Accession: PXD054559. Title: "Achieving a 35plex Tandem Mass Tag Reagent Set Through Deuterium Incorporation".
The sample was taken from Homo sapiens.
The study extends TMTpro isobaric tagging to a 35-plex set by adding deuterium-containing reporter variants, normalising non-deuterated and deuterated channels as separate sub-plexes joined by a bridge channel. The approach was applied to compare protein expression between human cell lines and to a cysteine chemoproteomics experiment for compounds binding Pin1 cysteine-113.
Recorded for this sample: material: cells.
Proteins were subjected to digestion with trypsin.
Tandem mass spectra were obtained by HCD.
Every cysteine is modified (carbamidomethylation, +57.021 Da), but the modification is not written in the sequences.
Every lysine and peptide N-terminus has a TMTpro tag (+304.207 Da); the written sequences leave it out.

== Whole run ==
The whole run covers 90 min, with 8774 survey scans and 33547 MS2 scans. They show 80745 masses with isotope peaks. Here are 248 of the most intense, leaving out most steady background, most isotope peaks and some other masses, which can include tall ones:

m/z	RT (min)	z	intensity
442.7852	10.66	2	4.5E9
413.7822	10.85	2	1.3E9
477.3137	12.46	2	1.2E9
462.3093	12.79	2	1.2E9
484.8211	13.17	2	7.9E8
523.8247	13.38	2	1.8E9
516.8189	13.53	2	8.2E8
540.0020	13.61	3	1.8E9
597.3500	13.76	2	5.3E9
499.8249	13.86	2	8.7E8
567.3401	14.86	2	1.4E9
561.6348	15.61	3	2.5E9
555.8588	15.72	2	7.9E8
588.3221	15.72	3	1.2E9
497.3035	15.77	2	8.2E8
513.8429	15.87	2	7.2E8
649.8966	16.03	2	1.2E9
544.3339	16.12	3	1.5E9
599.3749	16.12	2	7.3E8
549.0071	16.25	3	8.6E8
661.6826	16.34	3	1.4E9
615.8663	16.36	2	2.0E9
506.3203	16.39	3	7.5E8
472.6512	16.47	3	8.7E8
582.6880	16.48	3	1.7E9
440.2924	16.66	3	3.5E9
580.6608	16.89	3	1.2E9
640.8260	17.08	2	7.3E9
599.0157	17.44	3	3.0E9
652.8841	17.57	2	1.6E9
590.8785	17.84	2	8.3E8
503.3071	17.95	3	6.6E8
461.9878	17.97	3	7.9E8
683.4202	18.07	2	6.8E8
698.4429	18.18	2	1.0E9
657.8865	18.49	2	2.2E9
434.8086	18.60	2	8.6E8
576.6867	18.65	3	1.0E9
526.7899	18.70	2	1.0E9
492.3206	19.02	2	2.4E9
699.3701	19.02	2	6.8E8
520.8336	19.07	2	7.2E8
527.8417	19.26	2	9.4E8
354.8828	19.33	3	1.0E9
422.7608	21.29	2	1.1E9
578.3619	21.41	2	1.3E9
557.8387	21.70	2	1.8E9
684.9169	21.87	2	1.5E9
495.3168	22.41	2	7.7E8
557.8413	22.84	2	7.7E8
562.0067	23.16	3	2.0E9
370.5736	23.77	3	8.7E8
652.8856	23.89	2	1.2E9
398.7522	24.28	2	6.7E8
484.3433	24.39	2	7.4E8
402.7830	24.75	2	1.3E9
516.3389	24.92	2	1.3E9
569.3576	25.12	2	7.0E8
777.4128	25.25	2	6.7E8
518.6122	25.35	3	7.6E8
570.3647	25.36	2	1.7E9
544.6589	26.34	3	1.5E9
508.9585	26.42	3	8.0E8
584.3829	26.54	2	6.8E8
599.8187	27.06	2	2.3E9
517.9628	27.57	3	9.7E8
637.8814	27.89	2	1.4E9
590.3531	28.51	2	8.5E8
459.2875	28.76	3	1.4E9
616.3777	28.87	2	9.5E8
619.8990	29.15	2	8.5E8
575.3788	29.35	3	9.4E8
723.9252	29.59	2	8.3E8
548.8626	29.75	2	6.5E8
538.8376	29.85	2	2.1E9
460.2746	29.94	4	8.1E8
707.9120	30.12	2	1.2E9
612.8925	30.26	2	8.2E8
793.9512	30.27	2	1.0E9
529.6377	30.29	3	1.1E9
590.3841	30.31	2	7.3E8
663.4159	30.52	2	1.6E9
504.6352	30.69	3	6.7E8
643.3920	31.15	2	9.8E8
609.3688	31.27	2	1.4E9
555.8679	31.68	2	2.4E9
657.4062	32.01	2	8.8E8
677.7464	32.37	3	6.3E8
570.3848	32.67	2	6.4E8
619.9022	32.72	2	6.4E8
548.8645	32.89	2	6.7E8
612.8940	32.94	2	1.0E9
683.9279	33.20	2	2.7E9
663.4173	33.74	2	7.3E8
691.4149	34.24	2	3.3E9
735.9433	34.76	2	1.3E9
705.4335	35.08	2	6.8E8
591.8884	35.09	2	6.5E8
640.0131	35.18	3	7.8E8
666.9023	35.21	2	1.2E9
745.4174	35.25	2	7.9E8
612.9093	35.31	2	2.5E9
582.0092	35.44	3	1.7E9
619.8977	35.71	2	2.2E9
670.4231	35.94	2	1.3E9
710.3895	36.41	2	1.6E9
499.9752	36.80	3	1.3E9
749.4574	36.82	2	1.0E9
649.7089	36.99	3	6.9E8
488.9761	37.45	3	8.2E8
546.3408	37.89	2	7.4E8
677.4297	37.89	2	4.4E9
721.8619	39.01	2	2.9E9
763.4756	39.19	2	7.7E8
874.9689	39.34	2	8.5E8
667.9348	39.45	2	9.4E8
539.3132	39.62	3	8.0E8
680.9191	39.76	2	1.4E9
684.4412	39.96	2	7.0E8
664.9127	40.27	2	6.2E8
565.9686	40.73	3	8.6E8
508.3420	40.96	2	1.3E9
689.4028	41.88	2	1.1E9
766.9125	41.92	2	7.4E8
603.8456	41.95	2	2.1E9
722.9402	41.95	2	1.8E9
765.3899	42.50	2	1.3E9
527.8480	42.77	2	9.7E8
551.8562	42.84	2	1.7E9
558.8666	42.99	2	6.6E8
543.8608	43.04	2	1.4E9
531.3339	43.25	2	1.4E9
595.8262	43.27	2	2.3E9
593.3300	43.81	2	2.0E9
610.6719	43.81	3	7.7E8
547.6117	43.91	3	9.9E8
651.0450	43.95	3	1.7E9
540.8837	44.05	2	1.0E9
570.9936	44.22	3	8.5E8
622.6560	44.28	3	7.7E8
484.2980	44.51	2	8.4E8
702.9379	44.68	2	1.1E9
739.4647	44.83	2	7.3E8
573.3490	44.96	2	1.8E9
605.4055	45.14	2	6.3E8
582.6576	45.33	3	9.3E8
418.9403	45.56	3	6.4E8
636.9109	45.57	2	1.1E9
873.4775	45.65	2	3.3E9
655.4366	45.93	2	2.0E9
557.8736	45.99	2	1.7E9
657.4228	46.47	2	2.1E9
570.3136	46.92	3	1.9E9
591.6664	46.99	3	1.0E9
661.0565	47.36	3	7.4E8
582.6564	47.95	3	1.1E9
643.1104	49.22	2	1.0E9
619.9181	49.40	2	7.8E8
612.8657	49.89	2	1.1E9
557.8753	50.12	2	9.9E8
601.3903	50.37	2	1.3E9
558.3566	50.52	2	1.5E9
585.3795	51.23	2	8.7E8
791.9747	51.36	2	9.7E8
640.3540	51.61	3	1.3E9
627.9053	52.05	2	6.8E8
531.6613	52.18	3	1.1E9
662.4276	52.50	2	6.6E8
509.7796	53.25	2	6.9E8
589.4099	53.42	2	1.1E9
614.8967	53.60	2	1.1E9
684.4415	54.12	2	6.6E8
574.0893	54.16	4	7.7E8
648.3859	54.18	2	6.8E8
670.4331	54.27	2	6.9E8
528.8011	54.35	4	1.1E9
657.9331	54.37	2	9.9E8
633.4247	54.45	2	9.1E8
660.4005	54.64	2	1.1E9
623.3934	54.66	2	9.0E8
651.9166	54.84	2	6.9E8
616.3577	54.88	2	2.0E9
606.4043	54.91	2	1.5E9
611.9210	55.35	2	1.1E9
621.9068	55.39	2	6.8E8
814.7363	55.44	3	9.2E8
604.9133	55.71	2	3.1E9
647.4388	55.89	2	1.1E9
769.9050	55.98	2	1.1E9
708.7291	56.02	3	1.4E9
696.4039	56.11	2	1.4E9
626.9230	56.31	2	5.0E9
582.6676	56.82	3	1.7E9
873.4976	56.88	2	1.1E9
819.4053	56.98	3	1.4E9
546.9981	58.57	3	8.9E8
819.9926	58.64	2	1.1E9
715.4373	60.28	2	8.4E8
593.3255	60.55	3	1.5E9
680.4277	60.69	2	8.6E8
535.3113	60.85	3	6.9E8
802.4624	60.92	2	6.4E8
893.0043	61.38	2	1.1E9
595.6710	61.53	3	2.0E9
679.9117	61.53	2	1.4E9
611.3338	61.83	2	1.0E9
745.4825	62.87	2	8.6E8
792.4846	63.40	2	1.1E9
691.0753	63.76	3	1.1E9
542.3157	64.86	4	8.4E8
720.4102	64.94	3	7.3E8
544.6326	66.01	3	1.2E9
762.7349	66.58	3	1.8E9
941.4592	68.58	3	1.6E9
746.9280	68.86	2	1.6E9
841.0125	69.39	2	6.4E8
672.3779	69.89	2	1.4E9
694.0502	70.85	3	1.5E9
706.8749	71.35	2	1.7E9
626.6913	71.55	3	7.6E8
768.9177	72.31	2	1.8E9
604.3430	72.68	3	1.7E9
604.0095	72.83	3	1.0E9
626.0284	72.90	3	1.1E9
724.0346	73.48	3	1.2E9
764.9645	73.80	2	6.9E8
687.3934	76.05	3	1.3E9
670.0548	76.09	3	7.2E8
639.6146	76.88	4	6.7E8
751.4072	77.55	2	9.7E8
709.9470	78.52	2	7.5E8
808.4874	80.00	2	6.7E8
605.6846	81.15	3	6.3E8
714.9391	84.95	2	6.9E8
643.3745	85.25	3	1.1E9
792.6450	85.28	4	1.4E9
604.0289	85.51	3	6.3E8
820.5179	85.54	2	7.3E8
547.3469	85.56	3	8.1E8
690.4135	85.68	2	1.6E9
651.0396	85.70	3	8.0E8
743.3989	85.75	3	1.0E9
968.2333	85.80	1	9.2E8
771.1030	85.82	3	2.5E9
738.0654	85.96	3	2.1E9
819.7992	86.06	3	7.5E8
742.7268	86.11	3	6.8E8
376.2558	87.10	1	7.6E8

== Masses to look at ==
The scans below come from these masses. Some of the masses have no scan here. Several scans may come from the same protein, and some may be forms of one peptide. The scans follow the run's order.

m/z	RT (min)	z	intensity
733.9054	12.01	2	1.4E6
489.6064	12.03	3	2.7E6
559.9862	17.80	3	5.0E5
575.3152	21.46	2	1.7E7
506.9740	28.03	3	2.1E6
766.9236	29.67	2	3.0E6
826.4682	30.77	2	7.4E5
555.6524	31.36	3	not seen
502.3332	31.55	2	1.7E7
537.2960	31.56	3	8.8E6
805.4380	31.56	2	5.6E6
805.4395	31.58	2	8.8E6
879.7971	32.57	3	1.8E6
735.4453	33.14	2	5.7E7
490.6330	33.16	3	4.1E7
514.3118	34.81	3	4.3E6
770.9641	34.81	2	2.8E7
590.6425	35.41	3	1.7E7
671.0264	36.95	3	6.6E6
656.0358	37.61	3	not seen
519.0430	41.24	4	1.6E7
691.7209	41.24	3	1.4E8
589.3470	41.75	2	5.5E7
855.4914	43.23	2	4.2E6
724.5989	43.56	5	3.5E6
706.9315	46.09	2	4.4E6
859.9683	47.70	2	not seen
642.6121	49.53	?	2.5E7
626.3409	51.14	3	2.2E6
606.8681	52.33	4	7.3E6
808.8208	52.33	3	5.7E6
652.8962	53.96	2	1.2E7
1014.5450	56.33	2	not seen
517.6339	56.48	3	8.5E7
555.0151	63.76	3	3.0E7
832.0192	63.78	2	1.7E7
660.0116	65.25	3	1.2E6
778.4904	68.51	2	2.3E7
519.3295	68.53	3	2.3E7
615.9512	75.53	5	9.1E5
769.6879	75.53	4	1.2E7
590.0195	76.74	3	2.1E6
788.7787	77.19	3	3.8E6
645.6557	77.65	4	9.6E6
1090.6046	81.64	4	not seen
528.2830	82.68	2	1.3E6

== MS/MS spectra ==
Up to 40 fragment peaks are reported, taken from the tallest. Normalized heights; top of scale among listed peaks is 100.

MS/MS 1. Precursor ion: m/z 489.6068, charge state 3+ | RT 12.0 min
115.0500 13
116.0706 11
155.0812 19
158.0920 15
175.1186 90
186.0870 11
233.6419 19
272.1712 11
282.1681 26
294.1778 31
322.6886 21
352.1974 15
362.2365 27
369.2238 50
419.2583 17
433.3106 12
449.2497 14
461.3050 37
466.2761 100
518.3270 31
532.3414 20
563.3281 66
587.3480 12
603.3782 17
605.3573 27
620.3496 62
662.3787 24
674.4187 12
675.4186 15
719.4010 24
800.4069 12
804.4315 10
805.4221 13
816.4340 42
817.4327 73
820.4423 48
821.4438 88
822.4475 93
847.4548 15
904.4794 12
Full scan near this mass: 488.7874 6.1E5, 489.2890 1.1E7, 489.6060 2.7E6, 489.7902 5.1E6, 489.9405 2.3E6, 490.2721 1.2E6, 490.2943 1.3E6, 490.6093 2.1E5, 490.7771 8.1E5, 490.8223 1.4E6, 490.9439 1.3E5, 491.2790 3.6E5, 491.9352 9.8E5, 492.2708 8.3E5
Sequence: GVGSGGQGPPPPR
Confidence: confident
Peak labels: 115.05 internal GG | 155.08 internal GP | 158.09 y(1)-NH3+ | 175.12 y(1)+ | 186.09 internal GQ | 233.64 y(4)++ | 272.17 y(2)+ | 282.17 y(5)++ | 352.20 y(3)-NH3+ | 362.24 b(1)+ | 369.22 y(3)+ | 433.31 a(2)+ | 449.25 y(4)-NH3+ | 461.31 b(2)+ | 466.28 y(4)+ | 518.33 b(3)+ | 563.33 y(5)+ | 587.35 b(4)-H2O+ | 605.36 b(4)+ | 620.35 y(6)+ | 662.38 b(5)+ | 719.40 b(6)+ | 847.45 b(7)+ | 904.48 b(8)+

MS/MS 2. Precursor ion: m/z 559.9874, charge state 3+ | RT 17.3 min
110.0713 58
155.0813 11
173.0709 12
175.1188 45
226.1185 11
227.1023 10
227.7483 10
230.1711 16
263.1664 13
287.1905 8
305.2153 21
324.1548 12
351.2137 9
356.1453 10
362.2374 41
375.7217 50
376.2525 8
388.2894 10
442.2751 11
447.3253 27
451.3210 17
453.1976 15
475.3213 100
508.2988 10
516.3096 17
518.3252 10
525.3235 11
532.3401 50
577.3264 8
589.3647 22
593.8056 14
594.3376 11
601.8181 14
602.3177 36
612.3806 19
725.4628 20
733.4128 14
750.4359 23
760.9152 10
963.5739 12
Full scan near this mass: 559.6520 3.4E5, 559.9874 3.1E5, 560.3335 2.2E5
Sequence: GIPPEEPGAPPRR picked at isotope +1
Confidence: leaning
Peak labels: 155.08 internal PG | 175.12 y(1)+ | 226.12 internal PGA | 227.10 internal PE | 263.17 y(4)++ | 305.22 whole tag | 324.15 internal PPE | 351.21 internal PPR | 356.15 internal PEE | 362.24 b(1)+ | 375.72 y(7)++ | 447.33 a(2)+ | 453.20 internal PPEE | 475.32 b(2)+ | 508.30 y(4)-NH3+ | 525.32 y(4)+ | 601.82 y(11)++ | 602.32 y(11)++ isotope | 733.41 y(7)-NH3+ | 750.44 y(7)+

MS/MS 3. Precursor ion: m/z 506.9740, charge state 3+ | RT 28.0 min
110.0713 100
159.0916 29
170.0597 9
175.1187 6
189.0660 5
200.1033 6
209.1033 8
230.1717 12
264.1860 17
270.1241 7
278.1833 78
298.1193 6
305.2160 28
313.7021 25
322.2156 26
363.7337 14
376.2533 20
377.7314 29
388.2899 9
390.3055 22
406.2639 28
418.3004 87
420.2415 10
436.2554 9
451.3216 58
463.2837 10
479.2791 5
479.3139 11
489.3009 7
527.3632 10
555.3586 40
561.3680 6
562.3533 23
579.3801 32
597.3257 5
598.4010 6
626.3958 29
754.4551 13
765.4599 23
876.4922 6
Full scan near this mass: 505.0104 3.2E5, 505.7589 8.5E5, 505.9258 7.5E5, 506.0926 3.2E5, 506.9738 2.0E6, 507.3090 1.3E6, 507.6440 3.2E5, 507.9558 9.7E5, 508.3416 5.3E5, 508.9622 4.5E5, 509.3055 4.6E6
Sequence: IHAQWQK
Confidence: confident
Peak labels: 110.07 H immonium | 159.09 W immonium | 200.10 internal AQ | 209.10 internal HA | 278.18 b(2)++ | 305.22 whole tag | 313.70 b(3)++ | 377.73 b(4)++ | 390.31 a(1)+ | 418.30 b(1)+ | 451.32 y(1)+ | 527.36 a(2)+ | 555.36 b(2)+ | 561.37 y(2)-H2O+ | 562.35 y(2)-NH3+ | 579.38 y(2)+ | 598.40 a(3)+ | 626.40 b(3)+ | 754.46 b(4)+ | 765.46 y(3)+ | 876.49 y(4)-NH3+

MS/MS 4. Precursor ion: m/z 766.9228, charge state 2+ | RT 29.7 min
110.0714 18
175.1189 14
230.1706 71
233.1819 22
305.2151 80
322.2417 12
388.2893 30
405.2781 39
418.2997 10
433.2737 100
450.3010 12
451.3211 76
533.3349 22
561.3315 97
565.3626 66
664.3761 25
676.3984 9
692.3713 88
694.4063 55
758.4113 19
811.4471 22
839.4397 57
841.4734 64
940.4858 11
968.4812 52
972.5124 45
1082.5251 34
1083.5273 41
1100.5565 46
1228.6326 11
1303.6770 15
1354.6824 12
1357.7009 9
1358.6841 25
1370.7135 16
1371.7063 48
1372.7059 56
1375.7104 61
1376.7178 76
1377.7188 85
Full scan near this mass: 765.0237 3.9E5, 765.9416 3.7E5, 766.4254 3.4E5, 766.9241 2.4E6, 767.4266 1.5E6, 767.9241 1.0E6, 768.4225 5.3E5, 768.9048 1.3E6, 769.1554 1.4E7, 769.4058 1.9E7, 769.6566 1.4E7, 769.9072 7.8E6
Sequence: QQMFENK
Confidence: confident
Peak labels: 305.22 whole tag | 405.28 a(1)+ | 433.27 b(1)+ | 451.32 y(1)+ | 533.33 a(2)+ | 561.33 b(2)+ | 565.36 y(2)+ | 664.38 a(3)+ | 676.40 y(3)-H2O+ | 692.37 b(3)+ | 694.41 y(3)+ | 758.41 prec-NH3++ | 811.45 a(4)+ | 839.44 b(4)+ | 841.47 y(4)+ | 940.49 a(5)+ | 968.48 b(5)+ | 972.51 y(5)+ | 1082.53 b(6)+ | 1083.53 b(6)+ isotope

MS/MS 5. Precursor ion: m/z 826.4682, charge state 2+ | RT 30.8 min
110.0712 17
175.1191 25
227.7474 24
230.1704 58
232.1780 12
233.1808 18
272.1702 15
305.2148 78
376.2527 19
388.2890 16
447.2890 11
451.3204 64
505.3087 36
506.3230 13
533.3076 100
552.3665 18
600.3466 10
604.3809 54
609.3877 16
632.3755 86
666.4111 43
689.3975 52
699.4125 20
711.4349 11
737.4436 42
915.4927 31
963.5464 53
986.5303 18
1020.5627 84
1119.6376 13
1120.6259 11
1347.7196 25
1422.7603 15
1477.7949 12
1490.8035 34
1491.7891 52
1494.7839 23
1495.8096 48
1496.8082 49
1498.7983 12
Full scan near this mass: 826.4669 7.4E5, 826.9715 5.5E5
Sequence: PMVGPEAGGTK
Confidence: confident
Peak labels: 305.21 whole tag | 451.32 y(1)+ | 505.31 a(2)+ | 533.31 b(2)+ | 552.37 y(2)+ | 604.38 a(3)+ | 609.39 y(3)+ | 632.38 b(3)+ | 666.41 y(4)+ | 689.40 b(4)+ | 737.44 y(5)+ | 915.49 b(6)+ | 963.55 y(7)+ | 986.53 b(7)+ | 1020.56 y(8)+ | 1119.64 y(9)+

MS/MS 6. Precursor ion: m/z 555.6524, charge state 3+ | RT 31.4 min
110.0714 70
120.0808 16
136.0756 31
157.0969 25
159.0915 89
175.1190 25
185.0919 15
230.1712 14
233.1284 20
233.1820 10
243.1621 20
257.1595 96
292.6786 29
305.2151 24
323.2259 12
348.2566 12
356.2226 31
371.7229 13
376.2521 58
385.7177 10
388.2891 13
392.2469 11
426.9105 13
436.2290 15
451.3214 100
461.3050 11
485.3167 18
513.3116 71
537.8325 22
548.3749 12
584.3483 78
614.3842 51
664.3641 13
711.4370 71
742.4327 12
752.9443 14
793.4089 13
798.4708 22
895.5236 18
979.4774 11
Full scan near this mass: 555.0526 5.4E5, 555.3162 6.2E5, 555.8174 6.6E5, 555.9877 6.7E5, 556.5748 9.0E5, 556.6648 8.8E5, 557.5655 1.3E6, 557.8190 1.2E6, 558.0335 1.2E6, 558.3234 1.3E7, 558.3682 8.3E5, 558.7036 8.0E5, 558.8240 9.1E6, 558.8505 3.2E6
Sequence: AHAWPSPYK
Confidence: confident
Peak labels: 110.07 H immonium | 136.08 Y immonium | 157.10 internal PS-CO | 159.09 W immonium | 185.09 internal PS | 257.16 b(2)++ | 292.68 b(3)++ | 305.22 whole tag | 348.26 a(1)+ | 356.22 y(3)++ | 376.25 b(1)+ | 385.72 b(4)++ | 451.32 y(1)+ | 485.32 a(2)+ | 513.31 b(2)+ | 584.35 b(3)+ | 614.38 y(2)+ | 711.44 y(3)+ | 798.47 y(4)+ | 895.52 y(5)+

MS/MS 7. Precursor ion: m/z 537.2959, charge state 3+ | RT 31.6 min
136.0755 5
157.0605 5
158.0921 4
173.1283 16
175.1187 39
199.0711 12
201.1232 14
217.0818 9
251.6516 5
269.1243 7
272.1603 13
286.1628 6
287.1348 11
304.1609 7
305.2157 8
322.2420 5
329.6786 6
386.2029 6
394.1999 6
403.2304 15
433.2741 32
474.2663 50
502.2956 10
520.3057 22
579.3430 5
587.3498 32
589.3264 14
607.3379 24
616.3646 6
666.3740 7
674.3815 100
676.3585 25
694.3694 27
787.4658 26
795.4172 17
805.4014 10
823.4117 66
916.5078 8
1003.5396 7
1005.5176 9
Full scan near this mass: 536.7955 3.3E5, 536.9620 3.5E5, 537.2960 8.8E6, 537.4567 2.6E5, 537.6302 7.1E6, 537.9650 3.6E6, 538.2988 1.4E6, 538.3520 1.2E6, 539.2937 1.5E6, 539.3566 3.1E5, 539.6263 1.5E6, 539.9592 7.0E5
Sequence: QSSSEISLAVER
Confidence: confident
Peak labels: 158.09 y(1)-NH3+ | 173.13 internal IS-CO | 175.12 y(1)+ | 199.07 internal SE-H2O | 201.12 internal IS | 217.08 internal SE | 272.16 internal SLA | 287.13 y(2)-NH3+ | 304.16 y(2)+ | 305.22 whole tag | 386.20 y(3)-NH3+ | 403.23 y(3)+ | 433.27 b(1)+ | 474.27 y(4)+ | 502.30 b(2)-H2O+ | 520.31 b(2)+ | 579.34 a(3)+ | 587.35 y(5)+ | 589.33 b(3)-H2O+ | 607.34 b(3)+ | 666.37 a(4)+ | 674.38 y(6)+ | 676.36 b(4)-H2O+ | 694.37 b(4)+ | 787.47 y(7)+ | 795.42 a(5)+ | 805.40 b(5)-H2O+ | 823.41 b(5)+ | 916.51 y(8)+ | 1003.54 y(9)+ | 1005.52 b(7)-H2O+

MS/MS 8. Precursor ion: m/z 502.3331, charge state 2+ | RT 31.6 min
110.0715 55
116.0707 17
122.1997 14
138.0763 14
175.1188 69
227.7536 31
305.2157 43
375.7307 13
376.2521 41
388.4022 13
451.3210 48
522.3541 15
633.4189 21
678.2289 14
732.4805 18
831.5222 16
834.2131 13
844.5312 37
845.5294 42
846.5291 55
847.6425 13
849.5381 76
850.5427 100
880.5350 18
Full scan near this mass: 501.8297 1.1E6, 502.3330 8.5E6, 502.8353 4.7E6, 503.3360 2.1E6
Sequence: unassigned

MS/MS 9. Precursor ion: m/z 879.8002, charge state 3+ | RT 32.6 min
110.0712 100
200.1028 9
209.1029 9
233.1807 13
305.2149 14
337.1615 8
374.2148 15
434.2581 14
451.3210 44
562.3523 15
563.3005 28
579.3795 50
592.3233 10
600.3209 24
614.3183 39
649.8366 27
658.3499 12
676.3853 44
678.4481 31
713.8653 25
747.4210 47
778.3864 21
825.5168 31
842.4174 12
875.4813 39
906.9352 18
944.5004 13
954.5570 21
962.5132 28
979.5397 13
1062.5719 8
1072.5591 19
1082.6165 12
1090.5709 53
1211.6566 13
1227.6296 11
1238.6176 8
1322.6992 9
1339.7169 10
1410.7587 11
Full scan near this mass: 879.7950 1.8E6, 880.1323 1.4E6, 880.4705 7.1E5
Sequence: EELAQSQHAQEQEFVQK
Confidence: confident
Peak labels: 110.07 H immonium | 200.10 internal AQ | 209.10 internal HA | 305.21 whole tag | 337.16 internal QHA | 434.26 b(1)+ | 451.32 y(1)+ | 562.35 y(2)-NH3+ | 563.30 b(2)+ | 579.38 y(2)+ | 614.32 b(8)++ | 649.84 b(9)++ | 676.39 b(3)+ | 678.45 y(3)+ | 713.87 b(10)++ | 747.42 b(4)+ | 778.39 b(11)++ | 825.52 y(4)+ | 842.42 b(12)++ | 875.48 b(5)+ | 906.94 b(13)++ | 944.50 b(6)-H2O+ | 954.56 y(5)+ | 962.51 b(6)+ | 1062.57 a(7)+ | 1072.56 b(7)-H2O+ | 1082.62 y(6)+ | 1090.57 b(7)+ | 1211.66 y(7)+ | 1227.63 b(8)+ | 1322.70 y(8)-NH3+ | 1339.72 y(8)+ | 1410.76 y(9)+

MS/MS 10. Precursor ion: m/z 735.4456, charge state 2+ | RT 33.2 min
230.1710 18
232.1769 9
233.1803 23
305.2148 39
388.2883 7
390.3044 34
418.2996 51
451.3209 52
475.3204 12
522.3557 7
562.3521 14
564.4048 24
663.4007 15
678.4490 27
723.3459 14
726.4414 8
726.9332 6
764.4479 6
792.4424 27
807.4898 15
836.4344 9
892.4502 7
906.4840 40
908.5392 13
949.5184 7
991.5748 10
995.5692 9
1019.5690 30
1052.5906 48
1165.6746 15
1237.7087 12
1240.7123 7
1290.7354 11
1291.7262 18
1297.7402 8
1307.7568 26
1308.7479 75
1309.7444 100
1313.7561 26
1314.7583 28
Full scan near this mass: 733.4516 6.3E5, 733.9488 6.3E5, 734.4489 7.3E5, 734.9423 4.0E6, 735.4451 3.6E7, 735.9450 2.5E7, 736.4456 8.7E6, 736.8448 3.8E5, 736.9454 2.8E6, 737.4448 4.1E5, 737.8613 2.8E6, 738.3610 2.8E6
Sequence: IGSTENLK
Confidence: confident
Peak labels: 305.21 whole tag | 390.30 a(1)+ | 418.30 b(1)+ | 451.32 y(1)+ | 475.32 b(2)+ | 562.35 b(3)+ | 564.40 y(2)+ | 663.40 b(4)+ | 678.45 y(3)+ | 726.44 prec-H2O++ | 726.93 prec-NH3++ | 764.45 a(5)+ | 792.44 b(5)+ | 807.49 y(4)+ | 906.48 b(6)+ | 908.54 y(5)+ | 991.57 a(7)+ | 995.57 y(6)+ | 1019.57 b(7)+ | 1052.59 y(7)+

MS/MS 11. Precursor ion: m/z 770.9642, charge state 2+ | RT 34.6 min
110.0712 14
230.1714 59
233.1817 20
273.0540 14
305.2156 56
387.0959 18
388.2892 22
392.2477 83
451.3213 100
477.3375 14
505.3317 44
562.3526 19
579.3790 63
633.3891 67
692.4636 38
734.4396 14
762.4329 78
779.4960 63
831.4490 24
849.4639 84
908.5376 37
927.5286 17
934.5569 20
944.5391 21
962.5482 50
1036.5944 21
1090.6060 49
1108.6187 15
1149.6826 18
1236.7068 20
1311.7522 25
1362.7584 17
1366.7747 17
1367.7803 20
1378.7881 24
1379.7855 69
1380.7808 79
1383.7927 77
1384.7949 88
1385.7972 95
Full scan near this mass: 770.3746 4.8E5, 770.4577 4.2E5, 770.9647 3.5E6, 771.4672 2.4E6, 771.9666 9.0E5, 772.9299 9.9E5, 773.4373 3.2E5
Sequence: SLQESLQK
Confidence: confident
Peak labels: 305.22 whole tag | 392.25 b(1)+ | 451.32 y(1)+ | 477.34 a(2)+ | 505.33 b(2)+ | 562.35 y(2)-NH3+ | 579.38 y(2)+ | 633.39 b(3)+ | 692.46 y(3)+ | 734.44 a(4)+ | 762.43 b(4)+ | 779.50 y(4)+ | 831.45 b(5)-H2O+ | 849.46 b(5)+ | 908.54 y(5)+ | 934.56 a(6)+ | 944.54 b(6)-H2O+ | 962.55 b(6)+ | 1036.59 y(6)+ | 1090.61 b(7)+ | 1149.68 y(7)+

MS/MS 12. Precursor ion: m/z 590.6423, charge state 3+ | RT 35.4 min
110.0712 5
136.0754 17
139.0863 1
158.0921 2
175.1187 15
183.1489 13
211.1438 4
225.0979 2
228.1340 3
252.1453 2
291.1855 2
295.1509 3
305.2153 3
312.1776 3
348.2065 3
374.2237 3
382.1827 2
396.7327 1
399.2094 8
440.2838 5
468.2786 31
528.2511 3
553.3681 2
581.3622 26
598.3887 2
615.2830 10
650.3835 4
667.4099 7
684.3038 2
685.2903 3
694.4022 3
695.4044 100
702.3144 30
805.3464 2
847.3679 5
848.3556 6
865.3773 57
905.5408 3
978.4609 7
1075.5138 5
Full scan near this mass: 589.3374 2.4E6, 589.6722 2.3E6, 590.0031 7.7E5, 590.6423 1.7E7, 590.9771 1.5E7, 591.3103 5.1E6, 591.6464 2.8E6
Sequence: YLNPLYSSESHR
Confidence: confident
Peak labels: 110.07 H immonium | 136.08 Y immonium | 158.09 y(1)-NH3+ | 175.12 y(1)+ | 183.15 internal PL-CO | 211.14 internal PL | 225.10 internal SH | 228.13 internal LN | 295.15 y(2)-NH3+ | 305.22 whole tag | 312.18 y(2)+ | 382.18 y(3)-NH3+ | 399.21 y(3)+ | 440.28 a(1)+ | 468.28 b(1)+ | 528.25 y(4)+ | 553.37 a(2)+ | 581.36 b(2)+ | 615.28 y(5)+ | 667.41 a(3)+ | 684.30 y(6)-H2O+ | 685.29 y(6)-NH3+ | 695.40 b(3)+ | 702.31 y(6)+ | 847.37 y(7)-H2O+ | 848.36 y(7)-NH3+ | 865.38 y(7)+ | 905.54 b(5)+ | 978.46 y(8)+ | 1075.51 y(9)+

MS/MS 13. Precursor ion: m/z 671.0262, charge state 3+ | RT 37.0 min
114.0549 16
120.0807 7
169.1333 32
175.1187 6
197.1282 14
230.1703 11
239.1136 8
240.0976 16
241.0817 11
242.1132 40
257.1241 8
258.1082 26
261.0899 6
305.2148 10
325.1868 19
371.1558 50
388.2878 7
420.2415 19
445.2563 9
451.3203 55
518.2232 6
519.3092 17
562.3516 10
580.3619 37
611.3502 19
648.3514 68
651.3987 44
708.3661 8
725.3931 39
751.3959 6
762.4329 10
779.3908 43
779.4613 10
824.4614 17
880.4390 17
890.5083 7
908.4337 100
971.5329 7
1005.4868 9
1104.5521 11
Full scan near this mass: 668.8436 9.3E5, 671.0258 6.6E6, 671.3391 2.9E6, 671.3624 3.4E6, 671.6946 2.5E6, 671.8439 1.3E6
Sequence: DVEMEPVQQAEK
Confidence: confident
Peak labels: 169.13 internal PV-CO | 197.13 internal PV | 257.12 internal QQ | 261.09 internal EM | 305.21 whole tag | 325.19 internal PVQ | 420.24 b(1)+ | 445.26 y(5)-H2O++ | 451.32 y(1)+ | 519.31 b(2)+ | 562.35 y(2)-H2O+ | 580.36 y(2)+ | 648.35 b(3)+ | 651.40 y(3)+ | 751.40 a(4)+ | 762.43 y(4)-NH3+ | 779.39 b(4)+ | 779.46 y(4)+ | 880.44 a(5)+ | 908.43 b(5)+ | 1005.49 b(6)+ | 1104.55 b(7)+

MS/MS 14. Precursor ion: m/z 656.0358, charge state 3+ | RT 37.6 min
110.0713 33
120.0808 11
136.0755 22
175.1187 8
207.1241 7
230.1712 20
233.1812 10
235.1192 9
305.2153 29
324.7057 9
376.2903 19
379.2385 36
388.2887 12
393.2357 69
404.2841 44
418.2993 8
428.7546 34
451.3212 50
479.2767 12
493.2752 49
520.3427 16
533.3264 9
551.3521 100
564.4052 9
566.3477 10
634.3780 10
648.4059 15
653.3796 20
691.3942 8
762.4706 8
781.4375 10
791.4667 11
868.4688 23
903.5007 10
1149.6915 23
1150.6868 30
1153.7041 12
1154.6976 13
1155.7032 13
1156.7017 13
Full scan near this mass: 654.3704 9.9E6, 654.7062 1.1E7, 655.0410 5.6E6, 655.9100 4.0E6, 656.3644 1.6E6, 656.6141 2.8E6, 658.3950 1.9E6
Sequence: VFPHAEISQSDK
Confidence: confident
Peak labels: 110.07 H immonium | 120.08 F immonium | 207.12 internal PH-CO | 235.12 internal PH | 305.22 whole tag | 376.29 a(1)+ | 393.24 b(4)++ | 404.28 b(1)+ | 428.75 b(5)++ | 451.32 y(1)+ | 493.28 b(6)++ | 551.35 b(2)+ | 566.35 y(2)+ | 648.41 b(3)+ | 653.38 y(3)+ | 781.44 y(4)+ | 868.47 y(5)+

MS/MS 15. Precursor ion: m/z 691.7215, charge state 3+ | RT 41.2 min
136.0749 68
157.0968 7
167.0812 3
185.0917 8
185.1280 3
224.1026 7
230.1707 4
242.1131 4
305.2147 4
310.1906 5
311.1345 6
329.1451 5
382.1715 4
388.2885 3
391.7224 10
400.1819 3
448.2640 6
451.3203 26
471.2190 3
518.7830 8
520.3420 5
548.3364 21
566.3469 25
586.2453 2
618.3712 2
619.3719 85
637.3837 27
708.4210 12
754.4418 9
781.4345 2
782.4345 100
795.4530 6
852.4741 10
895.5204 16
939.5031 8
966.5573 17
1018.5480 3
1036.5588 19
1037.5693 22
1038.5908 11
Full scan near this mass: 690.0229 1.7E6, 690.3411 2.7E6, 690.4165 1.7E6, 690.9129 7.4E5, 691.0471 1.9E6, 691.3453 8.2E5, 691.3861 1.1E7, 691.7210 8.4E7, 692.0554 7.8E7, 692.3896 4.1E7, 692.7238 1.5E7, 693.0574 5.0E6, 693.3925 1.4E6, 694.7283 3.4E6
Sequence: SGVAYIAAPSGSAADK
Confidence: confident
Peak labels: 136.07 Y immonium | 157.10 internal GV | 167.08 internal PS-H2O | 185.09 internal PS | 185.13 internal IA | 224.10 internal PSG-H2O | 242.11 internal PSG | 305.21 whole tag | 310.19 y(3)-H2O++ | 329.15 internal PSGS | 400.18 internal PSGSA | 451.32 y(1)+ | 471.22 internal PSGSAA | 518.78 y(8)++ | 520.34 a(3)+ | 548.34 b(3)+ | 566.35 y(2)+ | 619.37 b(4)+ | 637.38 y(3)+ | 708.42 y(4)+ | 754.44 a(5)+ | 782.43 b(5)+ | 795.45 y(5)+ | 852.47 y(6)+ | 895.52 b(6)+ | 939.50 y(7)+ | 966.56 b(7)+ | 1018.55 y(8)-H2O+ | 1036.56 y(8)+ | 1037.57 y(8)+ isotope

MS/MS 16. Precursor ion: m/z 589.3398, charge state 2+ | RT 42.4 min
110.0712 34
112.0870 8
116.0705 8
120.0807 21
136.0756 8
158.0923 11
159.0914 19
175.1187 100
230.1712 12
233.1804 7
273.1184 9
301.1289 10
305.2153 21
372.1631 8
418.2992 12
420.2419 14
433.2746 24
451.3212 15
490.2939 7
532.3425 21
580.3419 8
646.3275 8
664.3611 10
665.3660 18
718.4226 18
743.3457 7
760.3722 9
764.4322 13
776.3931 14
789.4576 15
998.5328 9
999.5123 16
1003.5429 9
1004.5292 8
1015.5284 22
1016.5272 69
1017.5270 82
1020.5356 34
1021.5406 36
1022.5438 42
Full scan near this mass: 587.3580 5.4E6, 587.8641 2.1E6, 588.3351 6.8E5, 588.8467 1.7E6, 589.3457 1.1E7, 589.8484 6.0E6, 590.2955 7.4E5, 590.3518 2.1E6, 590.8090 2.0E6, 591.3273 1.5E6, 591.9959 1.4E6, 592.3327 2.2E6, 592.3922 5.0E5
Sequence: LNWAVDR
Confidence: fairly confident
Peak labels: 112.09 R-NH3 immonium | 158.09 y(1)-NH3+ | 159.09 W immonium | 175.12 y(1)+ | 273.12 y(2)-NH3+ | 305.22 whole tag | 372.16 internal NWA | 418.30 b(1)+ | 532.34 b(2)+ | 646.33 y(5)+ | 718.42 b(3)+ | 743.35 y(6)-NH3+ | 760.37 y(6)+ | 789.46 b(4)+ | 1003.54 b(6)+

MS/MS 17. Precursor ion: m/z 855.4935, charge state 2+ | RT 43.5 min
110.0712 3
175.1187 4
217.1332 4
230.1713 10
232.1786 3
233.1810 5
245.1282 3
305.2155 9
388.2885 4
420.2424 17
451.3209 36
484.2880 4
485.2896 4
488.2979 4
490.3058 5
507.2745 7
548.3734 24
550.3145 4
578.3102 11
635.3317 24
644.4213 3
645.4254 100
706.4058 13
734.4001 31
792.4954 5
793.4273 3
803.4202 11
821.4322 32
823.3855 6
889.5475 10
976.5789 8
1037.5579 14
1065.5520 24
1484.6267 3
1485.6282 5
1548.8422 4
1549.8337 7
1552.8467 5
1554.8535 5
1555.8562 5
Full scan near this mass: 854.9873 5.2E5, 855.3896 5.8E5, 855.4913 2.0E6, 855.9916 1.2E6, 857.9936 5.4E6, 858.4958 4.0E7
Sequence: DSAGVSPFPPK
Confidence: confident
Peak labels: 217.13 internal PF-CO | 245.13 internal PF | 305.22 whole tag | 420.24 b(1)+ | 451.32 y(1)+ | 507.27 b(2)+ | 548.37 y(2)+ | 550.31 a(3)+ | 578.31 b(3)+ | 635.33 b(4)+ | 645.43 y(3)+ | 706.41 a(5)+ | 734.40 b(5)+ | 792.50 y(4)+ | 803.42 b(6)-H2O+ | 821.43 b(6)+ | 889.55 y(5)+ | 976.58 y(6)+ | 1037.56 a(8)+ | 1065.55 b(8)+

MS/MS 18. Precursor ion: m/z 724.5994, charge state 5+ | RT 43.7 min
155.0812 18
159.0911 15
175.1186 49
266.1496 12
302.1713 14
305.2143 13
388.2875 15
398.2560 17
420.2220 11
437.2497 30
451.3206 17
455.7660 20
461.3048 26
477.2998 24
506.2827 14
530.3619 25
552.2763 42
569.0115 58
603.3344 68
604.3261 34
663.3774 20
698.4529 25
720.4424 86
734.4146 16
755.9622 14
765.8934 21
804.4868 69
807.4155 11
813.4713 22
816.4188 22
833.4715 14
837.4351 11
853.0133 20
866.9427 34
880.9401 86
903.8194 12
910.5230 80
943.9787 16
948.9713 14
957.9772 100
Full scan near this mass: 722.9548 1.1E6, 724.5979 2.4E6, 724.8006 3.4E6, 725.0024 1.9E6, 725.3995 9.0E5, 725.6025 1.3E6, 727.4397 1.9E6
Sequence: TAWAETSRPPETEPGPPAPKPPLPPPHR
Confidence: confident
Peak labels: 155.08 internal PG | 159.09 W immonium | 175.12 y(1)+ | 266.15 internal PPA | 302.17 y(5)++ | 305.21 whole tag | 420.22 internal PGPPA | 455.77 y(8)++ | 477.30 b(2)+ | 506.28 y(4)+ | 530.36 internal PK | 569.01 y(13)+++ | 603.33 y(5)+ | 604.33 b(8)++ | 663.38 b(3)+ | 698.45 internal PAPK | 720.44 y(10)++ | 734.41 b(4)+ | 755.96 y(11)++ | 765.89 b(11)++ | 804.49 y(12)++ | 807.42 b(12)-H2O++ | 813.47 y(7)+ | 816.42 b(12)++ | 853.01 y(13)++ | 880.94 b(13)++ | 903.82 b(20)+++ | 910.52 y(8)+ | 948.97 b(15)-H2O++ | 957.98 b(15)++

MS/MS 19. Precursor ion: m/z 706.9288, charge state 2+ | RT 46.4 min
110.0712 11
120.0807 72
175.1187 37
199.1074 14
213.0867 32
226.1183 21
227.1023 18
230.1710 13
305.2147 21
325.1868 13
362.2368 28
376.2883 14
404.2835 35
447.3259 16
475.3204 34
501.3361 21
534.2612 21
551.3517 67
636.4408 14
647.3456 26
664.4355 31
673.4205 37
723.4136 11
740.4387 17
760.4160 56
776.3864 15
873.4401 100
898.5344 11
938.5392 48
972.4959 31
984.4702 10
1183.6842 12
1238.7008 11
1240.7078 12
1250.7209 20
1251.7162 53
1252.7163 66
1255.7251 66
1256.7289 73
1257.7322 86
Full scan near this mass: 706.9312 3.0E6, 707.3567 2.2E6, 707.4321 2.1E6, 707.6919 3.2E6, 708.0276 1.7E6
Sequence: GLPTPQVLQR
Confidence: confident
Peak labels: 175.12 y(1)+ | 305.21 whole tag | 362.24 b(1)+ | 447.33 a(2)+ | 475.32 b(2)+ | 673.42 b(4)+ | 723.41 y(6)-NH3+ | 740.44 y(6)+ | 898.53 b(6)+ | 938.54 y(8)+

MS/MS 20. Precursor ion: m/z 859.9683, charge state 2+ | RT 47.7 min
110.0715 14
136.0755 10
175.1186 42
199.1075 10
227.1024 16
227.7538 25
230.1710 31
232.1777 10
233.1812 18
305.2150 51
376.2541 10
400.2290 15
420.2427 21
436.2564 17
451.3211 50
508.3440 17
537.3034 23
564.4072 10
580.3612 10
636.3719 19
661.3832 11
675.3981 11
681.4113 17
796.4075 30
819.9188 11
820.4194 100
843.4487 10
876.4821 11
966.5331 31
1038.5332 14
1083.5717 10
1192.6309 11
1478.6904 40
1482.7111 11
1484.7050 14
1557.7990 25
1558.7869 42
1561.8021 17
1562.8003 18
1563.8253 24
Sequence: MTVCLETEK
Confidence: confident
Peak labels: 305.22 whole tag | 436.26 b(1)+ | 451.32 y(1)+ | 537.30 b(2)+ | 580.36 y(2)+ | 636.37 b(3)+ | 681.41 y(3)+ | 796.41 b(4)+ | 1038.53 b(6)+ | 1083.57 y(6)+

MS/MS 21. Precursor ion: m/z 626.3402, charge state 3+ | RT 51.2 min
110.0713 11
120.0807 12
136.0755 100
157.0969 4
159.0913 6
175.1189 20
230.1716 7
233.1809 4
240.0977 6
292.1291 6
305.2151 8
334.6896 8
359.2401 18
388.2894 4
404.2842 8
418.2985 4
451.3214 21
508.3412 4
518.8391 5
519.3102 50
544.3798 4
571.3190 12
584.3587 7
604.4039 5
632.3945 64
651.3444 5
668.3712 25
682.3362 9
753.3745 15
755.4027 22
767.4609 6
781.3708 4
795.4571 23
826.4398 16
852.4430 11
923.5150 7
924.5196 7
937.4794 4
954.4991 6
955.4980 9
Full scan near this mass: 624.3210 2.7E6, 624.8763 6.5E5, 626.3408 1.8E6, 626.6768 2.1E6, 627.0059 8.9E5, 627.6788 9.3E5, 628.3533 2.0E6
Sequence: VDLYQQASPPDALR
Confidence: confident
Peak labels: 136.08 Y immonium | 175.12 y(1)+ | 292.13 internal YQ | 305.22 whole tag | 334.69 y(6)++ | 359.24 y(3)+ | 404.28 b(1)+ | 519.31 b(2)+ | 571.32 y(5)+ | 604.40 a(3)+ | 632.39 b(3)+ | 651.34 y(6)-NH3+ | 668.37 y(6)+ | 755.40 y(7)+ | 767.46 a(4)+ | 795.46 b(4)+ | 826.44 y(8)+ | 923.52 b(5)+ | 924.52 b(5)+ isotope | 937.48 y(9)-NH3+ | 954.50 y(9)+

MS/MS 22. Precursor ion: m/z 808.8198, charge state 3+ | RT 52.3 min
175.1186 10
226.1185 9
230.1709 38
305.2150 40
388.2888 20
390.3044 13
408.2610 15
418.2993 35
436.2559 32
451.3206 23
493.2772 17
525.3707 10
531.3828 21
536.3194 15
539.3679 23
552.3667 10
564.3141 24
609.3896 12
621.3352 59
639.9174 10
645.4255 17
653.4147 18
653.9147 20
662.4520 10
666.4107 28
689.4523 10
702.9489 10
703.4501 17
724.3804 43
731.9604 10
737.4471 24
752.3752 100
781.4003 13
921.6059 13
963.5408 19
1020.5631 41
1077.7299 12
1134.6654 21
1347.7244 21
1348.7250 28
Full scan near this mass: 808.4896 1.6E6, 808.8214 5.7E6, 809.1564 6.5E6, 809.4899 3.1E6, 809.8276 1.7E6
Against scan 5, the neutral mass is about 772.52 Da heavier. The peaks in common include scan 5's y(1)+, y(2)+, y(3)+, y(4)+, y(5)+, y(7)+ and y(8)+.
Sequence: LINKPMVGPEAGGTK
Confidence: confident
Peak labels: 305.22 whole tag | 390.30 a(1)+ | 418.30 b(1)+ | 451.32 y(1)+ | 531.38 b(2)+ | 539.37 b(4)++ | 552.37 y(2)+ | 609.39 y(3)+ | 645.43 b(3)+ | 653.41 b(6)++ | 653.91 b(6)++ isotope | 666.41 y(4)+ | 702.95 b(7)++ | 737.45 y(5)+ | 963.54 y(7)+ | 1020.56 y(8)+ | 1077.73 b(4)+ | 1347.72 y(11)+ | 1348.73 y(11)+ isotope

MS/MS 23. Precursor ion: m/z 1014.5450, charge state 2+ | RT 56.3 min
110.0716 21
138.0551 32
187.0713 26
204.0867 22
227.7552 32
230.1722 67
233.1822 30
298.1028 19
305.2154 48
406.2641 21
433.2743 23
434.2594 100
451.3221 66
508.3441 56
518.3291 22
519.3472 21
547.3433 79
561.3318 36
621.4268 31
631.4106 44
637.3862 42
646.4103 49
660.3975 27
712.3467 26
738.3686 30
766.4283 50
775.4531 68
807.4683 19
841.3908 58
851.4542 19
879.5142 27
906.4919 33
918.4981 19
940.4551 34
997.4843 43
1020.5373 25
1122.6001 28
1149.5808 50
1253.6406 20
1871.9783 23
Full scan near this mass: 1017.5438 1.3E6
Sequence: EIVEMNEIEEGK
Confidence: confident
Peak labels: 187.07 internal EG | 305.22 whole tag | 406.26 a(1)+ | 434.26 b(1)+ | 451.32 y(1)+ | 508.34 y(2)+ | 519.35 a(2)+ | 547.34 b(2)+ | 637.39 y(3)+ | 646.41 b(3)+ | 766.43 y(4)+ | 775.45 b(4)+ | 879.51 y(5)+ | 906.49 b(5)+ | 1020.54 b(6)+ | 1122.60 y(7)+ | 1149.58 b(7)+ | 1253.64 y(8)+

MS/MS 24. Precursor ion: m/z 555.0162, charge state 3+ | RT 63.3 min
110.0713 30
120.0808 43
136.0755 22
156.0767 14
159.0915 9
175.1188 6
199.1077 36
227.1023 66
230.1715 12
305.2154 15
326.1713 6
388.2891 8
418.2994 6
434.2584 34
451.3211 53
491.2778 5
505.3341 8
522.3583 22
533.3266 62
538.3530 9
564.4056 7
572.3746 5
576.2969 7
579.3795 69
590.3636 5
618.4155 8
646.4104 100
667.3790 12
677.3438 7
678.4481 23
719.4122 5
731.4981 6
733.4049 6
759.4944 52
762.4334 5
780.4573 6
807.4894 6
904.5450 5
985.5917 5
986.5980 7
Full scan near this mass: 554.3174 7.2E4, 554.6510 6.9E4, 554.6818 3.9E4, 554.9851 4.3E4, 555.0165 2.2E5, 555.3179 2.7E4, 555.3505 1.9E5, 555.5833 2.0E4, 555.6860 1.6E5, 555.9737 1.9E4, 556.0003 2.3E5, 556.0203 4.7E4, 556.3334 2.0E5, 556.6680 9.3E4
Sequence: EVLLPEVGAK
Confidence: confident
Peak labels: 199.11 internal PE-CO | 227.10 internal PE | 305.22 whole tag | 326.17 internal PEV | 434.26 b(1)+ | 451.32 y(1)+ | 505.33 a(2)+ | 522.36 y(2)+ | 533.33 b(2)+ | 579.38 y(3)+ | 618.42 a(3)+ | 646.41 b(3)+ | 678.45 y(4)+ | 731.50 a(4)+ | 759.49 b(4)+ | 807.49 y(5)+ | 904.55 y(6)+ | 985.59 b(6)+ | 986.60 b(6)+ isotope

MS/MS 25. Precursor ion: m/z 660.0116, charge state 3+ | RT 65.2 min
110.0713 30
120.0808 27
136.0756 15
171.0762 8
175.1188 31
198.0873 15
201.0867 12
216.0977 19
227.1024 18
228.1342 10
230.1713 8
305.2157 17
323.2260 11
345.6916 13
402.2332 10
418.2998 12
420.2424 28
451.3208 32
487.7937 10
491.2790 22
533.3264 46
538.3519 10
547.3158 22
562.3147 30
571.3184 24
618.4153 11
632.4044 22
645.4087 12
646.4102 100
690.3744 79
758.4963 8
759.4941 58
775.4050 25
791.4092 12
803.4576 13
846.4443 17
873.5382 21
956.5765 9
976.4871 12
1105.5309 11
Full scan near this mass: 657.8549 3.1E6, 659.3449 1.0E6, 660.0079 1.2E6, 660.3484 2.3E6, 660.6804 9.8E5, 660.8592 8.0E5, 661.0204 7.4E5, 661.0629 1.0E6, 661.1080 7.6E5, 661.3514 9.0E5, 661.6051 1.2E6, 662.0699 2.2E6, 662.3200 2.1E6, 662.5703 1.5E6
Sequence: DAAQLAEEAGFPEVAR
Confidence: confident
Peak labels: 120.08 F immonium | 175.12 y(1)+ | 305.22 whole tag | 420.24 b(1)+ | 491.28 b(2)+ | 562.31 b(3)+ | 571.32 y(5)+ | 690.37 b(4)+ | 775.41 y(7)+ | 803.46 b(5)+ | 846.44 y(8)+

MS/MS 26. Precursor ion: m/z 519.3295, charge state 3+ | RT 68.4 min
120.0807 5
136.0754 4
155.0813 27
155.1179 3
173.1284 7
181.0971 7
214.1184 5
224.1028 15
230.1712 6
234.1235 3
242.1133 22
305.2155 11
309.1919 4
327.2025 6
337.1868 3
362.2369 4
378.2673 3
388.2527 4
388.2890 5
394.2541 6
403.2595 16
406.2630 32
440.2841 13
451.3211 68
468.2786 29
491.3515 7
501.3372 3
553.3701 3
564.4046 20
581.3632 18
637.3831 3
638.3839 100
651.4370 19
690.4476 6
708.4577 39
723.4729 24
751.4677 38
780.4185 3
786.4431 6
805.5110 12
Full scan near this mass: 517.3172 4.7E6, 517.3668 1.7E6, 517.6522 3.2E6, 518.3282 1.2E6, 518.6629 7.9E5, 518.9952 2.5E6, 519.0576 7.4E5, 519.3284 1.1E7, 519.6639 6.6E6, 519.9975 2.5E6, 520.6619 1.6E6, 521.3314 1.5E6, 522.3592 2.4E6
Sequence: YLGLPGSLK
Confidence: confident
Peak labels: 136.08 Y immonium | 155.08 internal PG | 224.10 internal PGS-H2O | 242.11 internal PGS | 305.22 whole tag | 394.25 y(5)-H2O++ | 403.26 y(5)++ | 440.28 a(1)+ | 451.32 y(1)+ | 468.28 b(1)+ | 553.37 a(2)+ | 564.40 y(2)+ | 581.36 b(2)+ | 638.38 b(3)+ | 651.44 y(3)+ | 690.45 y(4)-H2O+ | 708.46 y(4)+ | 723.47 a(4)+ | 751.47 b(4)+ | 805.51 y(5)+

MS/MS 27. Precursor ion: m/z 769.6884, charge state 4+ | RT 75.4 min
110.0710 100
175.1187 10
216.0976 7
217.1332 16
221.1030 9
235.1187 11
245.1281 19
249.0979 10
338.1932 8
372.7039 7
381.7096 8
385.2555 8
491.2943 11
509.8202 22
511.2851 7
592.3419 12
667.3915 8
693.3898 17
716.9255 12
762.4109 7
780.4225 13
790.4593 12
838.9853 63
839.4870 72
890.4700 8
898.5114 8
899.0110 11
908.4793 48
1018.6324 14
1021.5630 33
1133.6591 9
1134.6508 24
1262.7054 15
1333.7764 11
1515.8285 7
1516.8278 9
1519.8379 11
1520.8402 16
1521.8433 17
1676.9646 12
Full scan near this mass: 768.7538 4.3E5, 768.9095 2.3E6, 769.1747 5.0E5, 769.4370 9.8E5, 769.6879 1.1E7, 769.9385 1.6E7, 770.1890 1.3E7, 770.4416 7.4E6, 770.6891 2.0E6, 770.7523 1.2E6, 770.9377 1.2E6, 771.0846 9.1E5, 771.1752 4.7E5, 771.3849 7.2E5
Sequence: WTTSQLLQHPFVTVDSNKPIR
Confidence: confident
Peak labels: 110.07 H immonium | 175.12 y(1)+ | 216.10 internal SQ | 217.13 internal PF-CO | 235.12 internal HP | 245.13 internal PF | 385.26 y(3)+ | 491.29 b(1)+ | 509.82 y(6)++ | 592.34 b(2)+ | 667.39 y(9)++ | 693.39 b(3)+ | 716.93 y(10)++ | 762.41 b(4)-H2O+ | 780.42 b(4)+ | 790.46 y(11)++ | 838.99 y(12)++ | 839.49 y(12)++ isotope | 890.47 b(5)-H2O+ | 898.51 y(13)-H2O++ | 899.01 y(13)-H2O++ isotope | 908.48 b(5)+ | 1018.63 y(6)+ | 1021.56 b(6)+ | 1133.66 y(7)+ | 1134.65 b(7)+ | 1262.71 b(8)+ | 1333.78 y(9)+ | 1676.96 y(12)+

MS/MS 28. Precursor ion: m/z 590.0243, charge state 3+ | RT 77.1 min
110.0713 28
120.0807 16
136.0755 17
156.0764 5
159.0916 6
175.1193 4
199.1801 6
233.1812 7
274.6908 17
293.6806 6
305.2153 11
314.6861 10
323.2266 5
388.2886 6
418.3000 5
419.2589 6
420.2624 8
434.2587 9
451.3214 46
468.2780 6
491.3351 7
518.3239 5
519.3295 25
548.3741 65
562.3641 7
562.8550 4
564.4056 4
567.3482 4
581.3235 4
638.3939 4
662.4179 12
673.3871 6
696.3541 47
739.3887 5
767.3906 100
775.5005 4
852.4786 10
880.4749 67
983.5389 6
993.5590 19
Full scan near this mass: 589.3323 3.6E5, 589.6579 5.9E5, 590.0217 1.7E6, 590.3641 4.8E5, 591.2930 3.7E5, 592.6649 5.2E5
Sequence: EFDAILINPK
Confidence: confident
Peak labels: 120.08 F immonium | 274.69 y(2)++ | 305.22 whole tag | 434.26 b(1)+ | 451.32 y(1)+ | 548.37 y(2)+ | 581.32 b(2)+ | 662.42 y(3)+ | 696.35 b(3)+ | 767.39 b(4)+ | 775.50 y(4)+ | 852.48 a(5)+ | 880.47 b(5)+ | 993.56 b(6)+

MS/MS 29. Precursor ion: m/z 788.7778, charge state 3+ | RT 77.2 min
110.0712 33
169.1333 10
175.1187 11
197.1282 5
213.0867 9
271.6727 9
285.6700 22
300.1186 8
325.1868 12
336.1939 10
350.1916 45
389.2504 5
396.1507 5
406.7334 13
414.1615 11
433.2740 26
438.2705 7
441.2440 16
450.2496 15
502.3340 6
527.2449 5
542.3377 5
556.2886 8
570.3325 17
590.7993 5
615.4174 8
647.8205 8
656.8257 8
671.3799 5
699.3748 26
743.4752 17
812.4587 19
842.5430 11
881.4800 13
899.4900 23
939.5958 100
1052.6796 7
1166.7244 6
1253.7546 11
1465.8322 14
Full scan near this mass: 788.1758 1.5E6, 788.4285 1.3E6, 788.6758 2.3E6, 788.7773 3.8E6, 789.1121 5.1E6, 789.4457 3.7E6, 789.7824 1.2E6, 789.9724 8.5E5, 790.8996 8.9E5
Sequence: QHELSPDSNLPVQLLTIR
Confidence: confident
Peak labels: 110.07 H immonium | 169.13 internal PV-CO | 175.12 y(1)+ | 197.13 internal PV | 213.09 internal PD | 285.67 b(2)++ | 300.12 internal SPD | 325.19 internal NLP | 350.19 b(3)++ | 389.25 y(3)+ | 406.73 b(4)++ | 414.16 internal PDSN | 433.27 b(1)+ | 438.27 internal LPVQ | 441.24 b(5)-H2O++ | 450.25 b(5)++ | 502.33 y(4)+ | 527.24 internal PDSNL | 542.34 a(2)+ | 556.29 b(7)++ | 570.33 b(2)+ | 590.80 b(8)-H2O++ | 615.42 y(5)+ | 647.82 b(9)-H2O++ | 656.83 b(9)++ | 671.38 a(3)+ | 699.37 b(3)+ | 743.48 y(6)+ | 812.46 b(4)+ | 842.54 y(7)+ | 881.48 b(5)-H2O+ | 899.49 b(5)+ | 939.60 y(8)+ | 1052.68 y(9)+ | 1166.72 y(10)+ | 1253.75 y(11)+ | 1465.83 y(13)+

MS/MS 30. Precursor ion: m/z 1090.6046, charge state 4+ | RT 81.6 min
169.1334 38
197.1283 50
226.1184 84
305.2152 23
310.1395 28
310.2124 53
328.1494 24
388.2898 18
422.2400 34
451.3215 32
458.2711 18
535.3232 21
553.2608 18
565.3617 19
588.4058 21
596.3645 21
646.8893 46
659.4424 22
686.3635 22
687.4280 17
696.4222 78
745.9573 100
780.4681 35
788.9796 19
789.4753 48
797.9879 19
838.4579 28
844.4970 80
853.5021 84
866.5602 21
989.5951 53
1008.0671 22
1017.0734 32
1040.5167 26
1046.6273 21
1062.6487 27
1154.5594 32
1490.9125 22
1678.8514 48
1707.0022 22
Sequence: KEPEVTVVSQPTEPQPVLIPSININSDSGENK picked at isotope +1
Confidence: fairly confident
Peak labels: 169.13 internal PV-CO | 197.13 internal PV | 226.12 internal QP | 305.22 whole tag | 310.14 internal PTE-H2O | 310.21 internal PVL | 328.15 internal PTE | 422.24 internal PQPV | 451.32 y(1)+ | 535.32 internal PQPVL | 553.26 internal PTEPQ | 565.36 y(2)+ | 596.36 b(5)++ | 646.89 b(6)++ | 696.42 b(7)++ | 745.96 b(8)++ | 780.47 b(9)-H2O++ | 789.48 b(9)++ | 838.46 y(5)+ | 844.50 b(10)-H2O++ | 853.50 b(10)++ | 866.56 b(2)+ | 1008.07 b(13)-H2O++ | 1017.07 b(13)++ | 1040.52 y(7)+ | 1154.56 y(8)+ | 1490.91 b(8)+ | 1678.85 y(13)+

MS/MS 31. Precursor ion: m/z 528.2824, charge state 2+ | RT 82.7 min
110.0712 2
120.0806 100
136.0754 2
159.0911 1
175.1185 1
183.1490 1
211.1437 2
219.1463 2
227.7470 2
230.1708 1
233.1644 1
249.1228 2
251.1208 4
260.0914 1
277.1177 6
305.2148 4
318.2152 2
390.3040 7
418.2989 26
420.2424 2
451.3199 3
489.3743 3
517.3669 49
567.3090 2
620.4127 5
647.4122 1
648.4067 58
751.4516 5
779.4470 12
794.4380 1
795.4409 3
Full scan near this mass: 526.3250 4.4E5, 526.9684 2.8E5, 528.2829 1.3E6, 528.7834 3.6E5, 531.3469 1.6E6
Sequence: not identified

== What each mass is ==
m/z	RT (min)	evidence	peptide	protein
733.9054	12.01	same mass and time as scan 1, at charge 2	GVGSGGQGPPPPR	PRRC2A
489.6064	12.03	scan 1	GVGSGGQGPPPPR	PRRC2A
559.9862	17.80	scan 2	GIPPEEPGAPPRR picked at isotope +1 (uncertain)	PRRC2A, if the peptide is right
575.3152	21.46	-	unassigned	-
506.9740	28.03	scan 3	IHAQWQK	HMGCS1
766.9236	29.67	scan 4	QQMFENK	SLK
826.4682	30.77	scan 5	PMVGPEAGGTK	SLK
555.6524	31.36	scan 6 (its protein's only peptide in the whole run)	AHAWPSPYK	GPRC5A (rests on one peptide)
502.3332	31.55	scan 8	unassigned	-
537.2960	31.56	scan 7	QSSSEISLAVER	PRRC2A
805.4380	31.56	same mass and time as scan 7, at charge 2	QSSSEISLAVER	PRRC2A
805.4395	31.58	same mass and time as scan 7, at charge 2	QSSSEISLAVER	PRRC2A
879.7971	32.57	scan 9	EELAQSQHAQEQEFVQK	SLK
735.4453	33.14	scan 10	IGSTENLK	MAPT (or a close relative)
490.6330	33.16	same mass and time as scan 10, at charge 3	IGSTENLK	MAPT (or a close relative)
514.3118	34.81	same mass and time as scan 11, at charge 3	SLQESLQK	ROCK1
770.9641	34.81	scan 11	SLQESLQK	ROCK1
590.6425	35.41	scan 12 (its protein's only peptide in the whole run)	YLNPLYSSESHR	MTMR6 (rests on one peptide)
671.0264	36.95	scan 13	DVEMEPVQQAEK	ROCK1
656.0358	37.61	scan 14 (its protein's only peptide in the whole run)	VFPHAEISQSDK	ATAD2B (rests on one peptide)
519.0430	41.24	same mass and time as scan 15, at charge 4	SGVAYIAAPSGSAADK	ATIC
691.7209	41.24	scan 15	SGVAYIAAPSGSAADK	ATIC
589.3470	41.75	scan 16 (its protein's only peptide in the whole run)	LNWAVDR	B3GALNT2 (rests on one peptide)
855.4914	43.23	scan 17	DSAGVSPFPPK	PRRC2A
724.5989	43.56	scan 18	TAWAETSRPPETEPGPPAPKPPLPPPHR	PRRC2A
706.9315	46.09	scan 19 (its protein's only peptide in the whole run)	GLPTPQVLQR	MKNK1 (rests on one peptide)
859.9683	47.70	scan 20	MTVCLETEK	BLVRA
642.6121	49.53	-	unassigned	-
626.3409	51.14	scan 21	VDLYQQASPPDALR	PRRC2A
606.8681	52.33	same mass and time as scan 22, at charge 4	LINKPMVGPEAGGTK	SLK
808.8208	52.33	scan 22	LINKPMVGPEAGGTK	SLK
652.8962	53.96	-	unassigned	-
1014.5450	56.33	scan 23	EIVEMNEIEEGK	SLK
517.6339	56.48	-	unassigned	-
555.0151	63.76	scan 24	EVLLPEVGAK	MOGS
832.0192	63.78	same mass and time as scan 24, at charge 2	EVLLPEVGAK	MOGS
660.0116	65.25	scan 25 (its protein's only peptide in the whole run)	DAAQLAEEAGFPEVAR	GPANK1 (rests on one peptide)
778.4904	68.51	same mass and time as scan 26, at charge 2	YLGLPGSLK	MOGS
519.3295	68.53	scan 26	YLGLPGSLK	MOGS
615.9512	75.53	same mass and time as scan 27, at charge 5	WTTSQLLQHPFVTVDSNKPIR	SLK
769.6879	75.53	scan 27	WTTSQLLQHPFVTVDSNKPIR	SLK
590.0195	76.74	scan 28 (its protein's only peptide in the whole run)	EFDAILINPK	GDA (rests on one peptide)
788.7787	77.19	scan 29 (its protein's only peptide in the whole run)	QHELSPDSNLPVQLLTIR	TMEM129 (rests on one peptide)
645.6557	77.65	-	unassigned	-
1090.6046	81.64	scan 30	KEPEVTVVSQPTEPQPVLIPSININSDSGENK picked at isotope +1	SLK
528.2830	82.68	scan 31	unassigned	-

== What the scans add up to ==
- Scans 1, 7, 17, 18 and 21: 5 peptides of Protein PRRC2A (PRRC2A, P48634). These scans cover residues 390-417, 455-466, 905-917, 1549-1559 and 2106-2119 of its 2157 residues. Scan 2 may belong here too.
- Scans 4, 5, 9, 22, 23, 27 and 30: 7 peptides of STE20-like serine/threonine-protein kinase (SLK, Q9H2G2). These scans cover residues 281-301, 478-484, 584-598, 604-615, 692-723 and 950-966 of its 1235 residues.
- Scans 11 and 13: 2 peptides of Rho-associated protein kinase 1 (ROCK1, Q13464). These scans cover residues 423-430 and 1209-1220 of its 1354 residues.
- Scans 24 and 26: 2 peptides of Mannosyl-oligosaccharide glucosidase (MOGS, Q13724). These scans cover residues 215-224 and 297-305 of its 837 residues.